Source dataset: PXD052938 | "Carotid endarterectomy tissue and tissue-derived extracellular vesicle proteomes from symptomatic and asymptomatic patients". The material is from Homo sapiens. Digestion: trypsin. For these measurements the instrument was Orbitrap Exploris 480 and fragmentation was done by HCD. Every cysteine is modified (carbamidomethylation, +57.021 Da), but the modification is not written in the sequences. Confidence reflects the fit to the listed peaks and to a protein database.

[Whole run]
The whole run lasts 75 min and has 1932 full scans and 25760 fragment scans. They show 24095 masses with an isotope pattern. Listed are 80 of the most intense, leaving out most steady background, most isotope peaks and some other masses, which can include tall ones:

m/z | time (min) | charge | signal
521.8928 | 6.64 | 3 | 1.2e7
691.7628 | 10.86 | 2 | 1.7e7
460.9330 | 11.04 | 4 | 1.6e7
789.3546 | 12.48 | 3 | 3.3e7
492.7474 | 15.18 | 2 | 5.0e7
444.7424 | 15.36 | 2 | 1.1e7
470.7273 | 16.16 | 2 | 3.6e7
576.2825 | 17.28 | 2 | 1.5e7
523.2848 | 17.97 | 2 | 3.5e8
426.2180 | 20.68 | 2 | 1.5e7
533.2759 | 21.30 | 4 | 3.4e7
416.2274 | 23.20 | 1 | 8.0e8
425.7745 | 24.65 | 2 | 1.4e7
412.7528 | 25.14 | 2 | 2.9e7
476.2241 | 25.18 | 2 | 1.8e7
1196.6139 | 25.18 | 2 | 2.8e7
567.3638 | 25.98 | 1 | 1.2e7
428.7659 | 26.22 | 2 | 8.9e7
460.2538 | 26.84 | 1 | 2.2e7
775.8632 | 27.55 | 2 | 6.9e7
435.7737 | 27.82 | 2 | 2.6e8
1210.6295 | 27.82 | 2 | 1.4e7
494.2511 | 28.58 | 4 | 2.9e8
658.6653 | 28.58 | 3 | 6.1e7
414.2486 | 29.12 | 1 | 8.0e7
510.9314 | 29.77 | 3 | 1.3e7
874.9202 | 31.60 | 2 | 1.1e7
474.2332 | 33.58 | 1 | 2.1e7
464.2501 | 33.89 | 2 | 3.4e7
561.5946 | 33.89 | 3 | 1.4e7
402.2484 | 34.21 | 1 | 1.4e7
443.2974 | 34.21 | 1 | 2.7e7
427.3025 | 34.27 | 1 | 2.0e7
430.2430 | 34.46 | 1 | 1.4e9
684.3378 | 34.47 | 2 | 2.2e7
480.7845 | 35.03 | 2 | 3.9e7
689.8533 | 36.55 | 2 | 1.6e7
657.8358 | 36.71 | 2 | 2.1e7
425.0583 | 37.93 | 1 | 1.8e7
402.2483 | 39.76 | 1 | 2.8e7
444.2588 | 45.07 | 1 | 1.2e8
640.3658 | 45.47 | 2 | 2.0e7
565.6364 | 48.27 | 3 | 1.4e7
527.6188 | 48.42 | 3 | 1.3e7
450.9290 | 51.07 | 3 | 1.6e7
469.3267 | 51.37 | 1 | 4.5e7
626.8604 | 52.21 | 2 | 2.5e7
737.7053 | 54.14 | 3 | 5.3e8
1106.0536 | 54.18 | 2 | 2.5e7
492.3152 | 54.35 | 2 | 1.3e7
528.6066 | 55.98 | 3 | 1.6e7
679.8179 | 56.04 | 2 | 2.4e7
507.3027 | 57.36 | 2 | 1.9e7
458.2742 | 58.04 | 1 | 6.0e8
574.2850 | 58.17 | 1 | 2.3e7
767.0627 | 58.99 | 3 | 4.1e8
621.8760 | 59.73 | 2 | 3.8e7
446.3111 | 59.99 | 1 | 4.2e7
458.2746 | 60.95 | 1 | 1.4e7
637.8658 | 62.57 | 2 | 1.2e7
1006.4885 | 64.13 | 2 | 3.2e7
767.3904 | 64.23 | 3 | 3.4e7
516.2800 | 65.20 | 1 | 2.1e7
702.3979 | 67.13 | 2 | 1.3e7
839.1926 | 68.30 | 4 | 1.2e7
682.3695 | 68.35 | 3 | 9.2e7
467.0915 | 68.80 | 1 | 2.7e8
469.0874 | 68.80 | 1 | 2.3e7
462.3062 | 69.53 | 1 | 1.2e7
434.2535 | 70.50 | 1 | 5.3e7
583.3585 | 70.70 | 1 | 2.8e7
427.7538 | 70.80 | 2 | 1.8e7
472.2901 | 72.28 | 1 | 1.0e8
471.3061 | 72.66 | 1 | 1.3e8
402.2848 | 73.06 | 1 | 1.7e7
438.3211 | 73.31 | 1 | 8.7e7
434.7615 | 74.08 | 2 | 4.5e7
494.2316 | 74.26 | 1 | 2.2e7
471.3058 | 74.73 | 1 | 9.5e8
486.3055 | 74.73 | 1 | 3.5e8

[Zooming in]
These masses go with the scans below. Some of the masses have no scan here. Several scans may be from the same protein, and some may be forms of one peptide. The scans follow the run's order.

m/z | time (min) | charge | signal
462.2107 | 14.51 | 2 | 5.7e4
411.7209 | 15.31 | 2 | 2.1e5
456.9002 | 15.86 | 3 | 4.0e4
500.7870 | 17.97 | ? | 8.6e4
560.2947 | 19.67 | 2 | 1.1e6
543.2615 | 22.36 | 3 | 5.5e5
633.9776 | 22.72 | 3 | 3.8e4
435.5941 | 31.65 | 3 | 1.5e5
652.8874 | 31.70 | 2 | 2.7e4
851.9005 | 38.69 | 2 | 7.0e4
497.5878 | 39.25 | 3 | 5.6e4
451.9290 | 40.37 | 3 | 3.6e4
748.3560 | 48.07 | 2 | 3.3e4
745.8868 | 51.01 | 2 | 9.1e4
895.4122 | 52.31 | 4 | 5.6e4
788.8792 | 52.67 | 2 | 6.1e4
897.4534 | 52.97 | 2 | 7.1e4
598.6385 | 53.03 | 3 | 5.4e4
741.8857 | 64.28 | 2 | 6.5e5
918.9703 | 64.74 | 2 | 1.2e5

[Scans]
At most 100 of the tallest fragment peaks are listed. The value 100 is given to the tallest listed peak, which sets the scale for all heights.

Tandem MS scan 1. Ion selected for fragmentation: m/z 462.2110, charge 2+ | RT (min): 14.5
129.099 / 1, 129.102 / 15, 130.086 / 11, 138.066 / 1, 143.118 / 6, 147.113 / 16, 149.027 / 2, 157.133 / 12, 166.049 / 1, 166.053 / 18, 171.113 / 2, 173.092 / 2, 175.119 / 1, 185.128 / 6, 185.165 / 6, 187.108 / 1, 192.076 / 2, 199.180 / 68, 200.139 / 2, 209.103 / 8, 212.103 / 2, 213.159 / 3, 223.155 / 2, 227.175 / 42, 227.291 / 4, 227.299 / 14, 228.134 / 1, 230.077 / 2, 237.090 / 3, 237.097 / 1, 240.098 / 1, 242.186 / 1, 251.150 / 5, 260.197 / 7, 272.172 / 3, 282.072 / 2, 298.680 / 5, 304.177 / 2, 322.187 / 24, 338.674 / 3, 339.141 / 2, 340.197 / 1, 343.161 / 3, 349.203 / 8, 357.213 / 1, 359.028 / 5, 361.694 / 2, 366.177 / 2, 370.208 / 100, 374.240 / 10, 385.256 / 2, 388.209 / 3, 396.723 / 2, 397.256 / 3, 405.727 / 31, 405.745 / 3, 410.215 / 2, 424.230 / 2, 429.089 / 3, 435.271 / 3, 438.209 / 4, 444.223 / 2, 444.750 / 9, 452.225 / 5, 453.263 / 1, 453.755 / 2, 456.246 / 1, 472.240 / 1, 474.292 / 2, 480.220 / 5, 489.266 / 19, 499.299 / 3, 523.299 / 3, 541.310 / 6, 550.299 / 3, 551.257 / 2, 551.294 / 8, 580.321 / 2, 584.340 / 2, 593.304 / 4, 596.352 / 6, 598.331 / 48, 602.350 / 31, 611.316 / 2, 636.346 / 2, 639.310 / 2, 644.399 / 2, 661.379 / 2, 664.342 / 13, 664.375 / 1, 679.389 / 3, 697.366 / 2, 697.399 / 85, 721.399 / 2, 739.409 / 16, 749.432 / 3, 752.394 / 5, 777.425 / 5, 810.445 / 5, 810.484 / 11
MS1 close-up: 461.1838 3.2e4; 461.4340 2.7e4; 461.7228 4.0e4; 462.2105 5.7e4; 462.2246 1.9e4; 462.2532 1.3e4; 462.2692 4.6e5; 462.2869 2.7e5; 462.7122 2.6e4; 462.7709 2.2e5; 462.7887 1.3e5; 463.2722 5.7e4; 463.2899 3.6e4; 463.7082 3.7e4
Possible peptides:
- QVDHHCK: 0.75
From: Ubiquitin carboxyl-terminal hydrolase 17-like protein 1 (USP17L1, Q7RTZ2), if the peptide is right
Fragment annotation: 147.113 y1+ | 129.102 y1-H2O+ | 130.086 y1-NH3+ | 452.225 a4+ | 480.220 b4+ | 343.161 b3+ | 200.139 a2+ | 228.134 b2+

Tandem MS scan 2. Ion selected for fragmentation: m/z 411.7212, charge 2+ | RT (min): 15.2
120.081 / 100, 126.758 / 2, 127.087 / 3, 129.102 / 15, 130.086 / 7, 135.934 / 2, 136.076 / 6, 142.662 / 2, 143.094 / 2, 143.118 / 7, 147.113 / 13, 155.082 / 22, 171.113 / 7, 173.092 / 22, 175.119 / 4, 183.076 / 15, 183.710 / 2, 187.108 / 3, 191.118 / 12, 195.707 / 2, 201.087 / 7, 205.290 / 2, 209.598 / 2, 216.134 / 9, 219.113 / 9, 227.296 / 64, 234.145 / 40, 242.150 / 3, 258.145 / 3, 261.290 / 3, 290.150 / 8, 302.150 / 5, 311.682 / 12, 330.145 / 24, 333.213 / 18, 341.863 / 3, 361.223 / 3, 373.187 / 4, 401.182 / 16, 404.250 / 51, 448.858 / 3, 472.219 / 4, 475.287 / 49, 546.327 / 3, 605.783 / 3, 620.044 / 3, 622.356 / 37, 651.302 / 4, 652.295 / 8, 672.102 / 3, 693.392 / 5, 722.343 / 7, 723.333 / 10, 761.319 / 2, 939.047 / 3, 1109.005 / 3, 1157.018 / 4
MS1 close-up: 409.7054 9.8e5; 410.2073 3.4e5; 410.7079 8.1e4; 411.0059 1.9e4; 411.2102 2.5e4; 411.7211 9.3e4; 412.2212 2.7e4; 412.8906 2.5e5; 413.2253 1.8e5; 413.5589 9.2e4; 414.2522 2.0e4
Possible peptides:
- EAFAAVSK: 0.99
From: Carboxypeptidase B2 (CPB2, Q96IY4)
Fragment annotation: 120.081 imm F | 404.250 y4+ | 475.287 y5+ | 234.145 y2+ | 622.356 y6+ | 330.145 b3-H2O+ | 173.092 a2+ | 333.213 y3+ | 401.182 b4-H2O+ | 129.102 y1-H2O+ | 183.076 b2-H2O+ | 147.113 y1+ | 191.118 internal-AF-CO | 311.682 y6++ | 219.113 internal-AF | 216.134 y2-H2O+ | 290.150 internal-AFA | 143.118 internal-AV-CO | 171.113 internal-AV | 201.087 b2+ | 130.086 y1-NH3+ | 693.392 y7+ | 472.219 b5-H2O+ | 258.145 internal-AVS | 242.150 internal-AAV | 187.108 internal-VS

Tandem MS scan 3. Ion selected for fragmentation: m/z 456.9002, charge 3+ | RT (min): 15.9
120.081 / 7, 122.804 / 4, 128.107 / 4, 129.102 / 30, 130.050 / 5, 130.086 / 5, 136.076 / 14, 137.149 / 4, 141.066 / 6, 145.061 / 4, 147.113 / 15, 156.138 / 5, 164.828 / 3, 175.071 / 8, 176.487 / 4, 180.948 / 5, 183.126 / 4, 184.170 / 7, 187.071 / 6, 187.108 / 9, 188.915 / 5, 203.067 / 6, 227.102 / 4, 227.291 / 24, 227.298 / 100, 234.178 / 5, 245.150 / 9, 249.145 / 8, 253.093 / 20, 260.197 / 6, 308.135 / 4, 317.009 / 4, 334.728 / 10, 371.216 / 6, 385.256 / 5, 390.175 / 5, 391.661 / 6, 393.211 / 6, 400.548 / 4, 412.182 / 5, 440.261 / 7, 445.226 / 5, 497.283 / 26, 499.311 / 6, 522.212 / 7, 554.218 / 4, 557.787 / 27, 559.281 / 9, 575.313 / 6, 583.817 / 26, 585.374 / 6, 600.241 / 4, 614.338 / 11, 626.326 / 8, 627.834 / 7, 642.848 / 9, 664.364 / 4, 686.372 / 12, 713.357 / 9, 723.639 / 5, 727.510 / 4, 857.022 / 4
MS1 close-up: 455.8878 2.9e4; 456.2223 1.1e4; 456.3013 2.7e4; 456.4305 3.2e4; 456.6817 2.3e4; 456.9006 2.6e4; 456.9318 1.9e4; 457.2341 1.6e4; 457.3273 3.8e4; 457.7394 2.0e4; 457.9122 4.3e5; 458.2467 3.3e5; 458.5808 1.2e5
Possible peptides:
- DSSRLPSEGPRPA: 0.99
From: Flavin reductase (NADPH) (BLVRB, P30043)
Fragment annotation: 583.817 y11++ | 497.283 y5+ | 713.357 y7+ | 559.281 b5+ | 187.108 y2+ | 175.071 a2+ | 626.326 y6+ | 249.145 y5++ | 440.261 y4+ | 203.067 b2+

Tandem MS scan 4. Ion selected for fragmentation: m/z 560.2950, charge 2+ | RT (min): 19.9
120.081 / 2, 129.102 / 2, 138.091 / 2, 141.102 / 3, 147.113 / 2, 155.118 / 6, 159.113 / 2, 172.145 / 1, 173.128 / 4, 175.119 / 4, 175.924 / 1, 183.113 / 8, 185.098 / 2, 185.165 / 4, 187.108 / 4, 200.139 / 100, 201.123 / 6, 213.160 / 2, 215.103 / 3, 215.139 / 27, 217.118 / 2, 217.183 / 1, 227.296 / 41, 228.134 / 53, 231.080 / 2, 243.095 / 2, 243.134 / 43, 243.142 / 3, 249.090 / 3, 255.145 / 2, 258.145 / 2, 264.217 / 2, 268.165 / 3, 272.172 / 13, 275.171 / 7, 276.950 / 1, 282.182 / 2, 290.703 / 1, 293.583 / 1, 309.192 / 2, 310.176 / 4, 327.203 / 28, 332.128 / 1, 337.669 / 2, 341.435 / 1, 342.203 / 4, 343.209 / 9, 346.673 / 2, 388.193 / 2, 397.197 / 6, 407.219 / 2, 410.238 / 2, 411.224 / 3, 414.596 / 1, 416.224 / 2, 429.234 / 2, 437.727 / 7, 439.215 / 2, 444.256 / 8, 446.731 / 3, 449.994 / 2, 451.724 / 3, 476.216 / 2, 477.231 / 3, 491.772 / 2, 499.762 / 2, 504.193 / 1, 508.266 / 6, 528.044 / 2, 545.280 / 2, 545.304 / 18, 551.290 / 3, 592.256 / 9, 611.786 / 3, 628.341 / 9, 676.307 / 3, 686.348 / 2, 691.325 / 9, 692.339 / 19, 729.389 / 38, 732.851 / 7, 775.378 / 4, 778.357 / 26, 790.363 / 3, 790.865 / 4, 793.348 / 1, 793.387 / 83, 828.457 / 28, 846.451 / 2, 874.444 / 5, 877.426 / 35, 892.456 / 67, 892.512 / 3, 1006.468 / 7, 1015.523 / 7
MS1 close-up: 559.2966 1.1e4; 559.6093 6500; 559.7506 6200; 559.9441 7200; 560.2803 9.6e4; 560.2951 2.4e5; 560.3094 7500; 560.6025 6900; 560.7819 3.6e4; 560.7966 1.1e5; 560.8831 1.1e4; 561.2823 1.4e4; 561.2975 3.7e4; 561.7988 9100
Possible peptides:
- NLVTM[Oxidation]TTAPR: 0.99
From: Amine oxidase [copper-containing] 3 (AOC3, Q16853)
Fragment annotation: 200.139 a2+ | 793.387 y7+ | 892.456 y8+ | 228.134 b2+ | 729.389 y7-CH4SO+ | 327.203 b3+ | 828.457 y8-CH4SO+ | 692.339 y6+ | 545.304 y5+ | 272.172 y2+ | 628.341 y6-CH4SO+ | 343.209 y3+ | 183.113 internal-VT-H2O | 444.256 y4+ | 437.727 y8-H2O++ | 201.123 internal-VT | 397.197 y7++ | 874.444 y8-H2O+ | 175.119 y1+ | 185.165 internal-LV-CO | 310.176 b3-NH3+ | 775.378 y7-H2O+ | 173.128 internal-VT-CO | 411.224 b4-NH3+ | 551.290 precursor-H2O++ | 249.090 internal-TM[Oxidation] | 446.731 y8++ | 346.673 y6++ | 309.192 b3-H2O+ | 213.160 internal-LV | 388.193 y7-H2O++ | 255.145 y2-NH3+ | 337.669 y6-H2O++ | 410.238 b4-H2O+ | 231.080 internal-TM[Oxidation]-H2O
Likely interfering peptide: LEVSVDSDQK (2+, m/z 560.28): 147.113 y1+ | 243.134 b2+ | 275.171 y2+ | 342.203 b3+ | 429.234 b4+ | 477.231 y4+ | 592.256 y5+ | 691.325 y6+ | 778.357 y7+ | 877.426 y8+ | 1006.468 y9+

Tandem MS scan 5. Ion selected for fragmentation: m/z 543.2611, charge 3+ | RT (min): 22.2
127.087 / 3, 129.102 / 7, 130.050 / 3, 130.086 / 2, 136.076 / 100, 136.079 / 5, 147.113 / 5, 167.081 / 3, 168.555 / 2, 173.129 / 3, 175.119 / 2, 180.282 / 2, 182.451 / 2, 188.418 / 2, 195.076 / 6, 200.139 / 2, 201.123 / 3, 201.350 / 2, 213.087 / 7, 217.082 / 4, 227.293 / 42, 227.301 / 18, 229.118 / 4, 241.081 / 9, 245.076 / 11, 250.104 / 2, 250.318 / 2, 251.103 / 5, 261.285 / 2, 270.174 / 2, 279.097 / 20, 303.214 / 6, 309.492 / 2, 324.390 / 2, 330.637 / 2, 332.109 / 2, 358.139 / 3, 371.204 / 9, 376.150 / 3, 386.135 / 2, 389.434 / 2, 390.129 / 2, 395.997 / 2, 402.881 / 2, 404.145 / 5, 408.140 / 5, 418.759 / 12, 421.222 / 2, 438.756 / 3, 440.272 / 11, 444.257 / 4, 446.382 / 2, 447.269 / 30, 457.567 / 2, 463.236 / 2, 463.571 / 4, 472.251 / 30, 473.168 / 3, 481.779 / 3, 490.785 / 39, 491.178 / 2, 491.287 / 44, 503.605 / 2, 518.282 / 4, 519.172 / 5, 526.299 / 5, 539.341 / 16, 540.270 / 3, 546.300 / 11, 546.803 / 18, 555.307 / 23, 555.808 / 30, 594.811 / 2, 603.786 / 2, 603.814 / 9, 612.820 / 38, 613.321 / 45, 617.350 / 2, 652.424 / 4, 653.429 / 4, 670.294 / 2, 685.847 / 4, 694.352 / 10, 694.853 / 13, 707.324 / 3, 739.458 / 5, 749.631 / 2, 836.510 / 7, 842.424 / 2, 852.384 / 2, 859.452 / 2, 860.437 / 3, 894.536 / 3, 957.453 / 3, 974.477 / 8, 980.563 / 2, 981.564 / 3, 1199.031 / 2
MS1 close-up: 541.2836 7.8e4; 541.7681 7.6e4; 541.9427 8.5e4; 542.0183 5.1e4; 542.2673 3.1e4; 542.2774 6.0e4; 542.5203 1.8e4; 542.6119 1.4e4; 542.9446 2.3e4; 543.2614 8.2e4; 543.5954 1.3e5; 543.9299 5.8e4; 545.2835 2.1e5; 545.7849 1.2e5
Possible peptides:
- [Gln->pyro-Glu]-QEYDESGPSIVHRK: 0.99
From: Actin, cytoplasmic 2 (ACTG1, P63261) (or a close relative)
Fragment annotation: 136.076 imm Y | 613.321 y11++ isotope | 491.287 y9++ isotope | 490.785 y9++ | 612.820 y11++ | 447.269 y8++ | 555.808 y10++ isotope | 555.307 y10++ | 279.097 internal-YD | 539.341 y4+ | 694.853 y12++ isotope | 418.759 y7++ | 440.272 y3+ | 546.300 y10-H2O++ | 245.076 internal-DE | 694.352 y12++ | 241.081 b2+ | 603.814 y11-H2O++ | 129.102 y1-H2O+ | 213.087 a2+ | 836.510 y7+ | 303.214 y2+ | 147.113 y1+ | 251.103 internal-YD-CO | 519.172 b4+ | 739.458 y6+ | 404.145 b3+ | 408.140 internal-EYD | 217.082 internal-ES | 652.424 y5+ | 201.123 internal-SI | 376.150 a3+ | 173.129 internal-SI-CO | 481.779 y9-H2O++ | 438.756 y8-NH3++ | 332.109 internal-DES | 130.086 y1-NH3+ | 491.178 a4+ | 270.174 y4++ | 386.135 b3-H2O+ | 463.236 y12+++ | 980.563 y9+ | 390.129 internal-EYD-H2O

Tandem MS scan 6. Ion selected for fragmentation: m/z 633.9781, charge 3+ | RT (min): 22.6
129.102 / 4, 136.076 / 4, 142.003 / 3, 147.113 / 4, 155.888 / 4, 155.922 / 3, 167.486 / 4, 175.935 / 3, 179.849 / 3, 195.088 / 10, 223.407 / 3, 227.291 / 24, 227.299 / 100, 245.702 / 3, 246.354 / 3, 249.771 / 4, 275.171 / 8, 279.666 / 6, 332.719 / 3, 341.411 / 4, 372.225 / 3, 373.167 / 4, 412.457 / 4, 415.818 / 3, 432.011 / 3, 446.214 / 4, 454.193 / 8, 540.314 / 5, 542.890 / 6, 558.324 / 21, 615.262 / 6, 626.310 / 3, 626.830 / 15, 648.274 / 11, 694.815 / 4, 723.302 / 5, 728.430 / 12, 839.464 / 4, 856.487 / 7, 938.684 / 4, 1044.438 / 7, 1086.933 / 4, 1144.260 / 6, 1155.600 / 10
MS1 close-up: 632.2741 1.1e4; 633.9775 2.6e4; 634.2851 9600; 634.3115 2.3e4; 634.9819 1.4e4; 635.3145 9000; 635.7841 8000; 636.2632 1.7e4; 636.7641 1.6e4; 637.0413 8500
Possible peptides:
- GHP[Oxidation]GP[Oxidation]P[Oxidation]GPP[Oxidation]GEQGLP[Oxidation]GLAGK: 0.40
From: Collagen alpha-1(V) chain (COL5A1, P20908), if the peptide is right
Fragment annotation: 558.324 y6+ | 626.830 y13++ | 728.430 y8+ | 648.274 b7+ | 1155.600 y12+ | 195.088 b2+ | 454.193 internal-P[Oxidation]GP[Oxidation]P[Oxidation]G | 275.171 y3+ | 856.487 y9+ | 1044.438 b11+ | 615.262 b13++ | 279.666 y6++ | 839.464 y9-NH3+ | 129.102 y1-H2O+ | 373.167 b8++ | 147.113 y1+

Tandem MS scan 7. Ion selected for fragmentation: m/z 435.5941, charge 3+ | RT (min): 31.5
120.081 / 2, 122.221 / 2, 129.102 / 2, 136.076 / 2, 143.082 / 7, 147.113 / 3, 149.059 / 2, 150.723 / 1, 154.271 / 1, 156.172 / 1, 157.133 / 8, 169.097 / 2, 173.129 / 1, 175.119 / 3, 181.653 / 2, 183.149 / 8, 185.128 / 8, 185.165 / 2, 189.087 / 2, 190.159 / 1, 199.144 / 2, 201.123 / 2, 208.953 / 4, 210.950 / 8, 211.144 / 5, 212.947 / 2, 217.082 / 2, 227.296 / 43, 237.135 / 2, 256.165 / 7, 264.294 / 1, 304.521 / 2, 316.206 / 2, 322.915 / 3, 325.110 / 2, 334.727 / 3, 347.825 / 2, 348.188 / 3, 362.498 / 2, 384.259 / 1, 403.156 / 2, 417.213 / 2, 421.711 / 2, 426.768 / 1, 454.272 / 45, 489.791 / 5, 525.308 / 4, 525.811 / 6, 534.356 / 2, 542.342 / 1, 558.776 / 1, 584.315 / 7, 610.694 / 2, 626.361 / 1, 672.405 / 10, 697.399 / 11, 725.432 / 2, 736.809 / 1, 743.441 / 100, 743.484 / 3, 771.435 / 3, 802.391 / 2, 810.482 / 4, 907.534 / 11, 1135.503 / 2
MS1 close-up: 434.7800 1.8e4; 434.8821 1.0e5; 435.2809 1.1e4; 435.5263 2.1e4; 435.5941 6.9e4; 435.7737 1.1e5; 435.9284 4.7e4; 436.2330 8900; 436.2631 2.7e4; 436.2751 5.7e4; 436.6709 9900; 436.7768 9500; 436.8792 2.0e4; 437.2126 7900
Possible peptides:
- AAIAAPILHVNSK: 0.99
From: Glutathione hydrolase 5 proenzyme (GGT5, P36269)
Fragment annotation: 454.272 y8++ | 907.534 y8+ | 697.399 y6+ | 256.165 b3+ | 584.315 y5+ | 143.082 b2+ | 489.791 y9++ | 525.308 y10++ | 810.482 y7+ | 348.188 y3+ | 147.113 y1+ | 129.102 y1-H2O+

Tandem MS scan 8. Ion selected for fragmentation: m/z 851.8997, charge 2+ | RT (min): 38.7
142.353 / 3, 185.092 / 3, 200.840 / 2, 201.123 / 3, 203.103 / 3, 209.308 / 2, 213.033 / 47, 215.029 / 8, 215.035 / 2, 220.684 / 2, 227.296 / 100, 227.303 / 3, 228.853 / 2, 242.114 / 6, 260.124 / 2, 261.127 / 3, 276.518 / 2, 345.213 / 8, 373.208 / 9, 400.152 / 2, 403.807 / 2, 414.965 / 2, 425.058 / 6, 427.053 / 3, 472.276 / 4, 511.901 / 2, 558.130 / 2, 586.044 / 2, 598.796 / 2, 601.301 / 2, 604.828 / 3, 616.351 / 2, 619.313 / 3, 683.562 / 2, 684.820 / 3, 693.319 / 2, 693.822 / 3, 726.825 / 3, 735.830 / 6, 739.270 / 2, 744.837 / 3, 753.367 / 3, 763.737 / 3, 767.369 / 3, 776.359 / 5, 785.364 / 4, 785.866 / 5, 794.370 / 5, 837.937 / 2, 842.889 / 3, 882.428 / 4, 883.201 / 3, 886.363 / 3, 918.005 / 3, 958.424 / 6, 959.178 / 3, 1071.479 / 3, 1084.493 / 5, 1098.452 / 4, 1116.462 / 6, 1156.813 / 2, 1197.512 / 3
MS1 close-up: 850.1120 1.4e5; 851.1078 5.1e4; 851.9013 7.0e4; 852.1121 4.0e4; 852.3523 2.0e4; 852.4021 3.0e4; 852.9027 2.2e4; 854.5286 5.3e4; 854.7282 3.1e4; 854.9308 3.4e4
Possible peptides:
- TTGIVM[Oxidation]DSGDGVTHTVP: 0.99
From: Actin, cytoplasmic 2 (ACTG1, P63261) (or a close relative)
Fragment annotation: 373.208 b4+ | 345.213 a4+ | 735.830 b15-H2O++ | 242.114 b3-H2O+ | 1084.493 y11+ | 785.866 b16-H2O++ isotope | 794.370 b16++ | 785.364 b16-H2O++ | 472.276 b5+ | 882.428 y9+ | 619.313 b6+ | 203.103 b2+ | 185.092 b2-H2O+ | 842.889 precursor-H2O++ | 744.837 b15++ | 260.124 b3+ | 601.301 b6-H2O+

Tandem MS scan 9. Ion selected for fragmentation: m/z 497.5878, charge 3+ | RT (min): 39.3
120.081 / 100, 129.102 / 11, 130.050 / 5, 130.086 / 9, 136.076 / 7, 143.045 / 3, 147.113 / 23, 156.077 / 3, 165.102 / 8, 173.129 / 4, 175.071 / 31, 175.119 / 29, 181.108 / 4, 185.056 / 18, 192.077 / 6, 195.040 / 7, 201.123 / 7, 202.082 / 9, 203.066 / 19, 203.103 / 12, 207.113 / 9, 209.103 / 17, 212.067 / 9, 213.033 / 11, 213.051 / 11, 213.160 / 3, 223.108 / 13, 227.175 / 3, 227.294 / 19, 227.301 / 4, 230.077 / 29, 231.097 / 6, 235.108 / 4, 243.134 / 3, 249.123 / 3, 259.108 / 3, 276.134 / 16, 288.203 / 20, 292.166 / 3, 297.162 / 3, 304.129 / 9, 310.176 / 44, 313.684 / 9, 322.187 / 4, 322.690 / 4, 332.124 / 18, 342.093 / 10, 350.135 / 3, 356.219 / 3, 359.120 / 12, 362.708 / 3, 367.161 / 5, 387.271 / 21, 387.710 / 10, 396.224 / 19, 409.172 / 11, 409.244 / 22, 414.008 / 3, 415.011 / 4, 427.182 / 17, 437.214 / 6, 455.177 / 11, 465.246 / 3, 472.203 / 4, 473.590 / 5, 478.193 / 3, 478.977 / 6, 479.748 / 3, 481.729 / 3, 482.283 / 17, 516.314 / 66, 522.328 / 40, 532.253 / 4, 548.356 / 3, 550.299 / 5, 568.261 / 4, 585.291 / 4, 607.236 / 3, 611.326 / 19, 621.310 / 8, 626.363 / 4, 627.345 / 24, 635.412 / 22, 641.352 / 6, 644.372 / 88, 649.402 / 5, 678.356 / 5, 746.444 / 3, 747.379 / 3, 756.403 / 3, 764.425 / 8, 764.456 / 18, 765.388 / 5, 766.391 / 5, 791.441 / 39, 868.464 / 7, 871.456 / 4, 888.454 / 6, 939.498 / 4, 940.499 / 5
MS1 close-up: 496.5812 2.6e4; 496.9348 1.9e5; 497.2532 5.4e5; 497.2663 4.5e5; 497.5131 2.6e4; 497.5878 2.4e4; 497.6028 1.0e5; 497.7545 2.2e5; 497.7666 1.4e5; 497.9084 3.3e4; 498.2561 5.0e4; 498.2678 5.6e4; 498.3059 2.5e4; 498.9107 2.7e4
Possible peptides: not identified

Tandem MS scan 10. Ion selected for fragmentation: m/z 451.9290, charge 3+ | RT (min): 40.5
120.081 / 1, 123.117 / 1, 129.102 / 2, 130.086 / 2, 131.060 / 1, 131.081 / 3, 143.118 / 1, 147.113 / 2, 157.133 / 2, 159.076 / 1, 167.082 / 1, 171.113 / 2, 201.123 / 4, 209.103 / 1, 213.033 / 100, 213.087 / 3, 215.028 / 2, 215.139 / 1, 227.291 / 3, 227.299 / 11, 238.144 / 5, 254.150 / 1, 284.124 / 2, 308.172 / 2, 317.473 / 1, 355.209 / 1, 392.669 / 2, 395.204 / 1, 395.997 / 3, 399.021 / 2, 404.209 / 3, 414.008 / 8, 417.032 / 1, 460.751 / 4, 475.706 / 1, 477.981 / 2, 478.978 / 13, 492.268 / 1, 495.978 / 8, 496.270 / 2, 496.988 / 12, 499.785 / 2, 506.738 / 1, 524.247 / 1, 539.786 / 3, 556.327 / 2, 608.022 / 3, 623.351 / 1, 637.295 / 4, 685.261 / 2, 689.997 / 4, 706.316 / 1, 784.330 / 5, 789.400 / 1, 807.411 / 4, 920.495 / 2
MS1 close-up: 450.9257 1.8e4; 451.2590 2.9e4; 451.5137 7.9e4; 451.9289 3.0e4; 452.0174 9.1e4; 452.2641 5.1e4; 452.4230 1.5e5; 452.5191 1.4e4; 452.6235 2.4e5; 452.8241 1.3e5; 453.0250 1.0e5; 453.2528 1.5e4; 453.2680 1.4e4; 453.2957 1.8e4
Possible peptides:
- ELIERIPELNK: 0.90
From: Transferrin receptor protein 1 (TFRC, P02786)
Fragment annotation: 131.081 y2++ | 147.113 y1+ | 129.102 y1-H2O+ | 499.785 y8++ | 556.327 y9++ | 130.086 y1-NH3+ | 623.351 b5-H2O+ | 215.139 a2+

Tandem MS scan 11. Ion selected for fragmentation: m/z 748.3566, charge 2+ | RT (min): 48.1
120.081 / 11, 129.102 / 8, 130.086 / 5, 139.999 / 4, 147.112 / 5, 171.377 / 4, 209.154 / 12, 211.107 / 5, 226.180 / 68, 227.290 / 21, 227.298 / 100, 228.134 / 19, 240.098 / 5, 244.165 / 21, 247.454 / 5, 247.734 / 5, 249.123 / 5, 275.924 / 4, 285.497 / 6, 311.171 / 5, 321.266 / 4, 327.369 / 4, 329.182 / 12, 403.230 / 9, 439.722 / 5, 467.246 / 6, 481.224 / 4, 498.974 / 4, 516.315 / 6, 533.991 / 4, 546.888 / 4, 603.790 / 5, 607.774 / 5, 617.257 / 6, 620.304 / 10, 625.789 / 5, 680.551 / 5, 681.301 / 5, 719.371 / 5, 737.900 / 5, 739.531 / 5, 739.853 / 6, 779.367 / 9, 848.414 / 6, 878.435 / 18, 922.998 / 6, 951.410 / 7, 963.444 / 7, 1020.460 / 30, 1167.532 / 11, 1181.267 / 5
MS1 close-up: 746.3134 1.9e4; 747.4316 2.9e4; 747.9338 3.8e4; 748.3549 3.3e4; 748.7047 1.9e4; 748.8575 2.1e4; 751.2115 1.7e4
Possible peptides:
- LNTFGDEVFNDPK: 0.99
From: Laminin subunit gamma-1 (LAMC1, P11047)
Fragment annotation: 1020.460 y9+ | 244.165 y2+ | 228.134 b2+ | 329.182 b3+ | 1167.532 y10+ | 120.081 imm F | 620.304 y5+ | 129.102 y1-H2O+ | 963.444 y8+ | 848.414 y7+ | 211.107 b2-NH3+ | 130.086 y1-NH3+ | 147.112 y1+ | 311.171 b3-H2O+ | 625.789 y11-H2O++ | 719.371 y6+

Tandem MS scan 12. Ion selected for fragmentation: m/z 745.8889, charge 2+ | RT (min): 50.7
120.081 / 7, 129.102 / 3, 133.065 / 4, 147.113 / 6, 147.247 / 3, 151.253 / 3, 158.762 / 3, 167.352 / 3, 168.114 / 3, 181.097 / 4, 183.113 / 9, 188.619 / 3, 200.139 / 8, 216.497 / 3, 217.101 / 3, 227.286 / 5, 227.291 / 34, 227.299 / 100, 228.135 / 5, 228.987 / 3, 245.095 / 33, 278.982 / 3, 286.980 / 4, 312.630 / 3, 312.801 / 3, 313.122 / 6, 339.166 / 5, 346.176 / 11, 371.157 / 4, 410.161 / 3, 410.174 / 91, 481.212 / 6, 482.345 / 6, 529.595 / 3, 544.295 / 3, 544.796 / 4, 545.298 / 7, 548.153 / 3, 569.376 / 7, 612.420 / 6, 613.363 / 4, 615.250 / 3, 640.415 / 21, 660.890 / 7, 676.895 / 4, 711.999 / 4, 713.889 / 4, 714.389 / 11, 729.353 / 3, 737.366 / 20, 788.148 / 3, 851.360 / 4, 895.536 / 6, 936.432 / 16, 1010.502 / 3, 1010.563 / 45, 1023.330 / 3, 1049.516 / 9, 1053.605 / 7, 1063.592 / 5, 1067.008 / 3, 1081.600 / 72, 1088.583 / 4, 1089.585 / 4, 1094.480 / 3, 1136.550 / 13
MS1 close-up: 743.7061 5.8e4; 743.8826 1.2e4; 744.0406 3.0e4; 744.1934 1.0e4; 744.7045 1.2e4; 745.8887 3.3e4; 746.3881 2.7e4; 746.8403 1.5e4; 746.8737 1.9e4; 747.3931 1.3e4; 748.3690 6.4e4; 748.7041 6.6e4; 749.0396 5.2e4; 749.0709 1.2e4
Possible peptides:
- RVIISAPSADAPM[Oxidation]F: 0.98
From: Glyceraldehyde-3-phosphate dehydrogenase (GAPDH, P04406)
Fragment annotation: 410.174 y3+ | 1081.600 b11+ | 1010.563 b10+ | 245.095 internal-PM[Oxidation] | 640.415 b6+ | 346.176 y3-CH4SO+ | 1053.605 a11+ | 120.081 imm F | 569.376 b5+ | 481.212 y4+ | 482.345 b4+ | 895.536 b9+ | 313.122 y2+ | 612.420 a6+ | 1063.592 b11-H2O+ | 851.360 y8+ | 713.889 precursor-CH4SO++ | 371.157 internal-PSAD | 217.101 internal-PM[Oxidation]-CO

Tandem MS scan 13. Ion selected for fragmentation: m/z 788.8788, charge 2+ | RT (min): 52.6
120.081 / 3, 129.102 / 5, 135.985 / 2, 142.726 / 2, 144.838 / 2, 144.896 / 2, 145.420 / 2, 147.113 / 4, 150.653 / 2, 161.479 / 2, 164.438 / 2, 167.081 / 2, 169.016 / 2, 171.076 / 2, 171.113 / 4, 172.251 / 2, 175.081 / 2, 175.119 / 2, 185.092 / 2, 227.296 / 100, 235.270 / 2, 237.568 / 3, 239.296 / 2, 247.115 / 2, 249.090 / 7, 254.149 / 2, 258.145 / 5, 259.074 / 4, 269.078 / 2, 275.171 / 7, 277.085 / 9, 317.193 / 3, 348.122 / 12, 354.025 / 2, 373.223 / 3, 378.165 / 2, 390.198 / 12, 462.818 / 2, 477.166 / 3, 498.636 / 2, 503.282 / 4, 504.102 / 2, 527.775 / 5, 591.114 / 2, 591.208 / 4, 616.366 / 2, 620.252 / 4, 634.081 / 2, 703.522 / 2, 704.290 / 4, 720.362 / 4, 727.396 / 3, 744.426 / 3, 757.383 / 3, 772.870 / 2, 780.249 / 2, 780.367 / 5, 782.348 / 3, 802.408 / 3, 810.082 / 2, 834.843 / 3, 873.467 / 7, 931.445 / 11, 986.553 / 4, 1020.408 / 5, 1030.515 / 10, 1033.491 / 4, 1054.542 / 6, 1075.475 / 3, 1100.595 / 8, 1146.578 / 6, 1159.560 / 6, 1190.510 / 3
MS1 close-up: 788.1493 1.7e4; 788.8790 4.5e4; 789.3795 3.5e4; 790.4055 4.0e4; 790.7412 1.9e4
Possible peptides:
- M[Oxidation]EAENLEQLIDQK: 0.99
From: Laminin subunit gamma-1 (LAMC1, P11047)
Fragment annotation: 348.122 b3+ | 390.198 y3+ | 277.085 b2+ | 1100.595 y9+ | 873.467 y7+ | 275.171 y2+ | 249.090 a2+ | 129.102 y1-H2O+ | 780.367 precursor-NH3++ | 258.145 y2-NH3+ | 147.113 y1+ | 503.282 y4+ | 704.290 b6+ | 259.074 b2-H2O+ | 591.208 b5+ | 986.553 y8+ | 477.166 b4+ | 727.396 y6-NH3+ | 744.426 y6+ | 616.366 y5+

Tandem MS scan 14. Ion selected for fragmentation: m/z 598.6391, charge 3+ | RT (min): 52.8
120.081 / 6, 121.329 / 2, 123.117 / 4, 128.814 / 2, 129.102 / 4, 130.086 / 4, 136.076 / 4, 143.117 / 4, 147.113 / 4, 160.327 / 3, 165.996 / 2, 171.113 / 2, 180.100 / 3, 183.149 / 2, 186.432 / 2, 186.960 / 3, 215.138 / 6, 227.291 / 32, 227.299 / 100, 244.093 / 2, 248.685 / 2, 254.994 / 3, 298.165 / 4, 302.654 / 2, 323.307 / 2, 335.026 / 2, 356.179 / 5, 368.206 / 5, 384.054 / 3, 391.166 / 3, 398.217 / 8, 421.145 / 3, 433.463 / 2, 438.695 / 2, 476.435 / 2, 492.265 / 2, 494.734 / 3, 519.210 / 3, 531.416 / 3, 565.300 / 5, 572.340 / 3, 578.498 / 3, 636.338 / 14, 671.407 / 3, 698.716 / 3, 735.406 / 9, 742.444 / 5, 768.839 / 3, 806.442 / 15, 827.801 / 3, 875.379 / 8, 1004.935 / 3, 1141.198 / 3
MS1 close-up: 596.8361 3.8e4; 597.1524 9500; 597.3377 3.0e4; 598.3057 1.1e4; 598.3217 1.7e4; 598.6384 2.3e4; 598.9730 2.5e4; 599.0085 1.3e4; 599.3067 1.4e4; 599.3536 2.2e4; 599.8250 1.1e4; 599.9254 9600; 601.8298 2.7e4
Possible peptides:
- LEEM[Oxidation]INELAVAM[Oxidation]TAVK: 0.90
From: Transmembrane emp24 domain-containing protein 2 (TMED2, Q15363)
Fragment annotation: 806.442 y8+ | 636.338 y6+ | 735.406 y7+ | 875.379 b7+ | 215.138 a2+ | 565.300 y5+ | 368.206 y7++ | 742.444 y8-CH4SO+ | 130.086 y1-NH3+ | 147.113 y1+ | 129.102 y1-H2O+ | 572.340 y6-CH4SO+ | 671.407 y7-CH4SO+ | 391.166 internal-AM[Oxidation]TA | 519.210 b4+

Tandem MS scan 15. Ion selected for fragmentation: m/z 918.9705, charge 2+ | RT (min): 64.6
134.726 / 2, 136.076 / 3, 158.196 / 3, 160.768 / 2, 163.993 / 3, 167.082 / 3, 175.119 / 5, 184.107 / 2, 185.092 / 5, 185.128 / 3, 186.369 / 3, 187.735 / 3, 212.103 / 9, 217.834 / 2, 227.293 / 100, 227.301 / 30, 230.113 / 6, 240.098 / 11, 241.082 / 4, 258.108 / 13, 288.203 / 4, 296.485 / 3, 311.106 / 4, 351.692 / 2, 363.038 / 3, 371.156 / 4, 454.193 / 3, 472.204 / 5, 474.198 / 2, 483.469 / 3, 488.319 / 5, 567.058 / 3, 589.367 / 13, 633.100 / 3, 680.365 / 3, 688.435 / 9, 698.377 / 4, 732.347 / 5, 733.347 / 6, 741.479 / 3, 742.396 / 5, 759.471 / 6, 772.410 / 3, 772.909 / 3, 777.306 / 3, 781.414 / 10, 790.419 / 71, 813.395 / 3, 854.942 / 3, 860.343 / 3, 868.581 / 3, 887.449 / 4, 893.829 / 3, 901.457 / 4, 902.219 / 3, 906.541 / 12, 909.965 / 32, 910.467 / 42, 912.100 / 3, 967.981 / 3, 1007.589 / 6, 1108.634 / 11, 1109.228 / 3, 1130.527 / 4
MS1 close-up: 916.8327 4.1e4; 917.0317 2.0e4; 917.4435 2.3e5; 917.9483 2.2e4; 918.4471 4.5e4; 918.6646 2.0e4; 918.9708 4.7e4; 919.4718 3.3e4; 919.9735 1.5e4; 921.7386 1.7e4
Possible peptides:
- QEPSQ[Deamidated]GTTTFAVTSILR: 0.95
From: Immunoglobulin heavy constant alpha 1 (IGHA1, P01876)
Fragment annotation: 790.419 y15++ | 910.467 precursor-H2O++ isotope | 909.965 precursor-H2O++ | 258.108 b2+ | 589.367 y5+ | 906.541 y8+ | 1108.634 y10+ | 240.098 b2-H2O+ | 781.414 y15-H2O++ | 688.435 y6+ | 759.471 y7+ | 1007.589 y9+ | 230.113 a2+ | 185.092 internal-PS | 175.119 y1+ | 488.319 y4+ | 472.204 internal-PSQ[Deamidated]GT | 371.156 internal-PSQ[Deamidated]G | 698.377 y13++ | 288.203 y2+ | 241.082 b2-NH3+ | 167.082 internal-PS-H2O | 854.942 y16++

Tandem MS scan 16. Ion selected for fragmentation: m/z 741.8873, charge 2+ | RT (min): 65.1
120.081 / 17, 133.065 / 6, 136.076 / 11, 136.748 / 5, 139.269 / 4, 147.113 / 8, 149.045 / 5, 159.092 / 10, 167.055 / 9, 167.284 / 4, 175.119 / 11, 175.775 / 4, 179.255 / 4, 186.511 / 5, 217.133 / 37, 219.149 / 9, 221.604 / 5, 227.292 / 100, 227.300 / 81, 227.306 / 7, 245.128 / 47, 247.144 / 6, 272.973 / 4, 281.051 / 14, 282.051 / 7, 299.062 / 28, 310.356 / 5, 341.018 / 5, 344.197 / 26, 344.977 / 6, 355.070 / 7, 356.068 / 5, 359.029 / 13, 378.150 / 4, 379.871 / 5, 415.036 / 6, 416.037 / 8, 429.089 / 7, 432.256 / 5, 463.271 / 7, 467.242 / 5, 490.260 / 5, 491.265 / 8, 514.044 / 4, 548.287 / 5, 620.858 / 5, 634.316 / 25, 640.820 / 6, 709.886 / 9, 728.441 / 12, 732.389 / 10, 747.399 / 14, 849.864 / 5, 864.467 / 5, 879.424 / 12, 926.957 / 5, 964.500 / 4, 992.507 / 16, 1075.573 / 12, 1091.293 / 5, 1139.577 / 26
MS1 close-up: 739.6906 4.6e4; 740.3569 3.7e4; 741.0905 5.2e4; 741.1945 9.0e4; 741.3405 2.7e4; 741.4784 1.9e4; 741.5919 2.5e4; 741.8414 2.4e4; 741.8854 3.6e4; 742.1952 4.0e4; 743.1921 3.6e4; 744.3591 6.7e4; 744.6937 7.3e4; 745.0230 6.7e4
Possible peptides:
- PFVFLM[Oxidation]IEQNTK: 0.99
From: Alpha-1-antitrypsin (SERPINA1, P01009)
Fragment annotation: 245.128 b2+ | 217.133 a2+ | 344.197 b3+ | 1139.577 y9+ | 120.081 imm F | 992.507 y8+ | 1075.573 y9-CH4SO+ | 879.424 y7+ | 732.389 y6+ | 709.886 precursor-CH4SO++ | 147.113 y1+ | 491.265 b4+ | 463.271 a4+ | 490.260 y4+ | 864.467 b7+

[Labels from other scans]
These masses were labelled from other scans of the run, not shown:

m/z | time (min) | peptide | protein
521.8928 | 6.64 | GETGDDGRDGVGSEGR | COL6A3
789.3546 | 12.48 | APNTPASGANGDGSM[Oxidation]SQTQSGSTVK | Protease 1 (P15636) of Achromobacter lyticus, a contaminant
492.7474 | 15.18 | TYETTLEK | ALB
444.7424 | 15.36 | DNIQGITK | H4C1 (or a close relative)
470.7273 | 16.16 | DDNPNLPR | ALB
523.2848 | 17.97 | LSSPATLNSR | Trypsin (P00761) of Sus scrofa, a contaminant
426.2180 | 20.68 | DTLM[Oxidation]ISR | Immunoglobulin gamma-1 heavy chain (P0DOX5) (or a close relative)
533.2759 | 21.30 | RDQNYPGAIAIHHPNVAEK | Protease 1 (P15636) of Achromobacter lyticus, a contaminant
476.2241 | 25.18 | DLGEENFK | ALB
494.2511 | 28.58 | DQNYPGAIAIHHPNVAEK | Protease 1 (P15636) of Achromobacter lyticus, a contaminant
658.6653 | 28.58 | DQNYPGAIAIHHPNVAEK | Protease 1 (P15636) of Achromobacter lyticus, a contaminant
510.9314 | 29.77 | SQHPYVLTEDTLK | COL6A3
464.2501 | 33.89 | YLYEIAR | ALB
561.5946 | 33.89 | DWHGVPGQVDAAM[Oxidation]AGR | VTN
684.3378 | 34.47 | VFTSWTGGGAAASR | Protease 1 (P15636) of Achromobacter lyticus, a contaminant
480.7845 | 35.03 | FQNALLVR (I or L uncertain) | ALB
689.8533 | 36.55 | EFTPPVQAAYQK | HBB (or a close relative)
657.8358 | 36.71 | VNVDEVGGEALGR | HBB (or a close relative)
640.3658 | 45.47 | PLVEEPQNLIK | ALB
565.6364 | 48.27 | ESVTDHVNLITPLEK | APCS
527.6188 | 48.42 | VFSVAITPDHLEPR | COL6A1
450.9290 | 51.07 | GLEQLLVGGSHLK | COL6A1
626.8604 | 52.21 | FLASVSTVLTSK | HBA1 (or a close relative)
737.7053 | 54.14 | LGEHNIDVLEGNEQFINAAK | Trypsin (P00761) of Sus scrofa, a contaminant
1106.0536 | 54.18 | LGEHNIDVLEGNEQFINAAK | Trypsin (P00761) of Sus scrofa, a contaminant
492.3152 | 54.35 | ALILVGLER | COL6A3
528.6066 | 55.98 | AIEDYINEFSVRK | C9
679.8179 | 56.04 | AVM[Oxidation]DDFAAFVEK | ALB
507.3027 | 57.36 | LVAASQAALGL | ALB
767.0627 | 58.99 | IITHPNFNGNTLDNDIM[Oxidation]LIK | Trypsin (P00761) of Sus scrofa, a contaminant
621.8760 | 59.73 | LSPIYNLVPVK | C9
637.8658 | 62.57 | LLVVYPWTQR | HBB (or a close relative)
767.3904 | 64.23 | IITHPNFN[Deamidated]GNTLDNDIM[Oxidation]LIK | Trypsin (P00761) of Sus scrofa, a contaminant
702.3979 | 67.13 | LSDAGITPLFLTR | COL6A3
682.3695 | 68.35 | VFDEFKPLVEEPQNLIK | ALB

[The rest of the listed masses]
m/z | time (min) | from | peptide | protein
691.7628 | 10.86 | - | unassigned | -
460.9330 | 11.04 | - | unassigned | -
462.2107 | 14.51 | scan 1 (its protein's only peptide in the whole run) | QVDHHCK (uncertain) | USP17L1, if the peptide is right (rests on one peptide)
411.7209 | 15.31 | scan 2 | EAFAAVSK | CPB2
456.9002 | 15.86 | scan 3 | DSSRLPSEGPRPA | BLVRB
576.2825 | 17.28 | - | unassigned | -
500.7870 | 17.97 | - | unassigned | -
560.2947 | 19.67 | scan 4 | NLVTM[Oxidation]TTAPR | AOC3
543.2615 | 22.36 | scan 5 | [Gln->pyro-Glu]-QEYDESGPSIVHRK | ACTG1 (or a close relative)
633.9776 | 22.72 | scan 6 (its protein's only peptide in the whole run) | GHP[Oxidation]GP[Oxidation]P[Oxidation]GPP[Oxidation]GEQGLP[Oxidation]GLAGK (only a guess) | COL5A1, if the peptide is right (rests on one peptide)
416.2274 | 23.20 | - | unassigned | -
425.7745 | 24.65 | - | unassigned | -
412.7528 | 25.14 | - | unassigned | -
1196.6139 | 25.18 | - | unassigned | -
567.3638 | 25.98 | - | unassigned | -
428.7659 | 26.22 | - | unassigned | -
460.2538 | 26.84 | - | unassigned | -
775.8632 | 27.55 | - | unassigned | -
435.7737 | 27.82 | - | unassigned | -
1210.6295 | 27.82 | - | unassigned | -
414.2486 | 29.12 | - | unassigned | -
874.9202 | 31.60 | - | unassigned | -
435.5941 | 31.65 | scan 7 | AAIAAPILHVNSK | GGT5
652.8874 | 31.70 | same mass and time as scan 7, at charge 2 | AAIAAPILHVNSK | GGT5
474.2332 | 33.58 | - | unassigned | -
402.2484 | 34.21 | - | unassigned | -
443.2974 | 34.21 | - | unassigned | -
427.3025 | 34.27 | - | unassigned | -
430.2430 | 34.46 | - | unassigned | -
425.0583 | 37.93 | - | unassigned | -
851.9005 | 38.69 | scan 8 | TTGIVM[Oxidation]DSGDGVTHTVP | ACTG1 (or a close relative)
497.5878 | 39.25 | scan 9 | unassigned | -
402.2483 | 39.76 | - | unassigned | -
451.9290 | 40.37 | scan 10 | ELIERIPELNK | TFRC
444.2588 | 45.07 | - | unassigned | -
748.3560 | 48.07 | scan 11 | LNTFGDEVFNDPK | LAMC1
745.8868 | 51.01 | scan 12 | RVIISAPSADAPM[Oxidation]F | GAPDH
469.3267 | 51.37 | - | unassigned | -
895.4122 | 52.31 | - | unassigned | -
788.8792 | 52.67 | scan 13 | M[Oxidation]EAENLEQLIDQK | LAMC1
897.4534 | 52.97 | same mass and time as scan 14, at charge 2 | LEEM[Oxidation]INELAVAM[Oxidation]TAVK | TMED2
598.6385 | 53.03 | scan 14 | LEEM[Oxidation]INELAVAM[Oxidation]TAVK | TMED2
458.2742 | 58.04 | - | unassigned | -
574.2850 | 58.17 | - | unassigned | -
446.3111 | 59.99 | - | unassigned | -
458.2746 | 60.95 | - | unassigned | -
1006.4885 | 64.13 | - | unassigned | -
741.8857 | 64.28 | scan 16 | PFVFLM[Oxidation]IEQNTK | SERPINA1
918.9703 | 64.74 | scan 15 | QEPSQ[Deamidated]GTTTFAVTSILR | IGHA1
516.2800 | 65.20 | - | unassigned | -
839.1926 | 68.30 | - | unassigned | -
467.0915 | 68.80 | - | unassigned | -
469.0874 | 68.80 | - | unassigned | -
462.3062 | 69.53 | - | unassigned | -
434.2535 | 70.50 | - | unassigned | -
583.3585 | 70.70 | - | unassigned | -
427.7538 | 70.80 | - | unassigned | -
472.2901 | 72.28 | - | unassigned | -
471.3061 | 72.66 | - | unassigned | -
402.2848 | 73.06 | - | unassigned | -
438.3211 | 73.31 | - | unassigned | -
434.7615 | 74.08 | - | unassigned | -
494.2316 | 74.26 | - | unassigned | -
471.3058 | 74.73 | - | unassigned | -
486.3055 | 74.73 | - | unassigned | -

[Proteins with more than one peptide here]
- Scans 5 and 8: 2 peptides of Actin, cytoplasmic 2 (ACTG1, P63261). These scans cover residues 148-164 and 360-373 of its 375 residues. Each could also come from a close relative.
- Scans 11 and 13: 2 peptides of Laminin subunit gamma-1 (LAMC1, P11047). These scans cover residues 256-268 and 1291-1303 of its 1609 residues.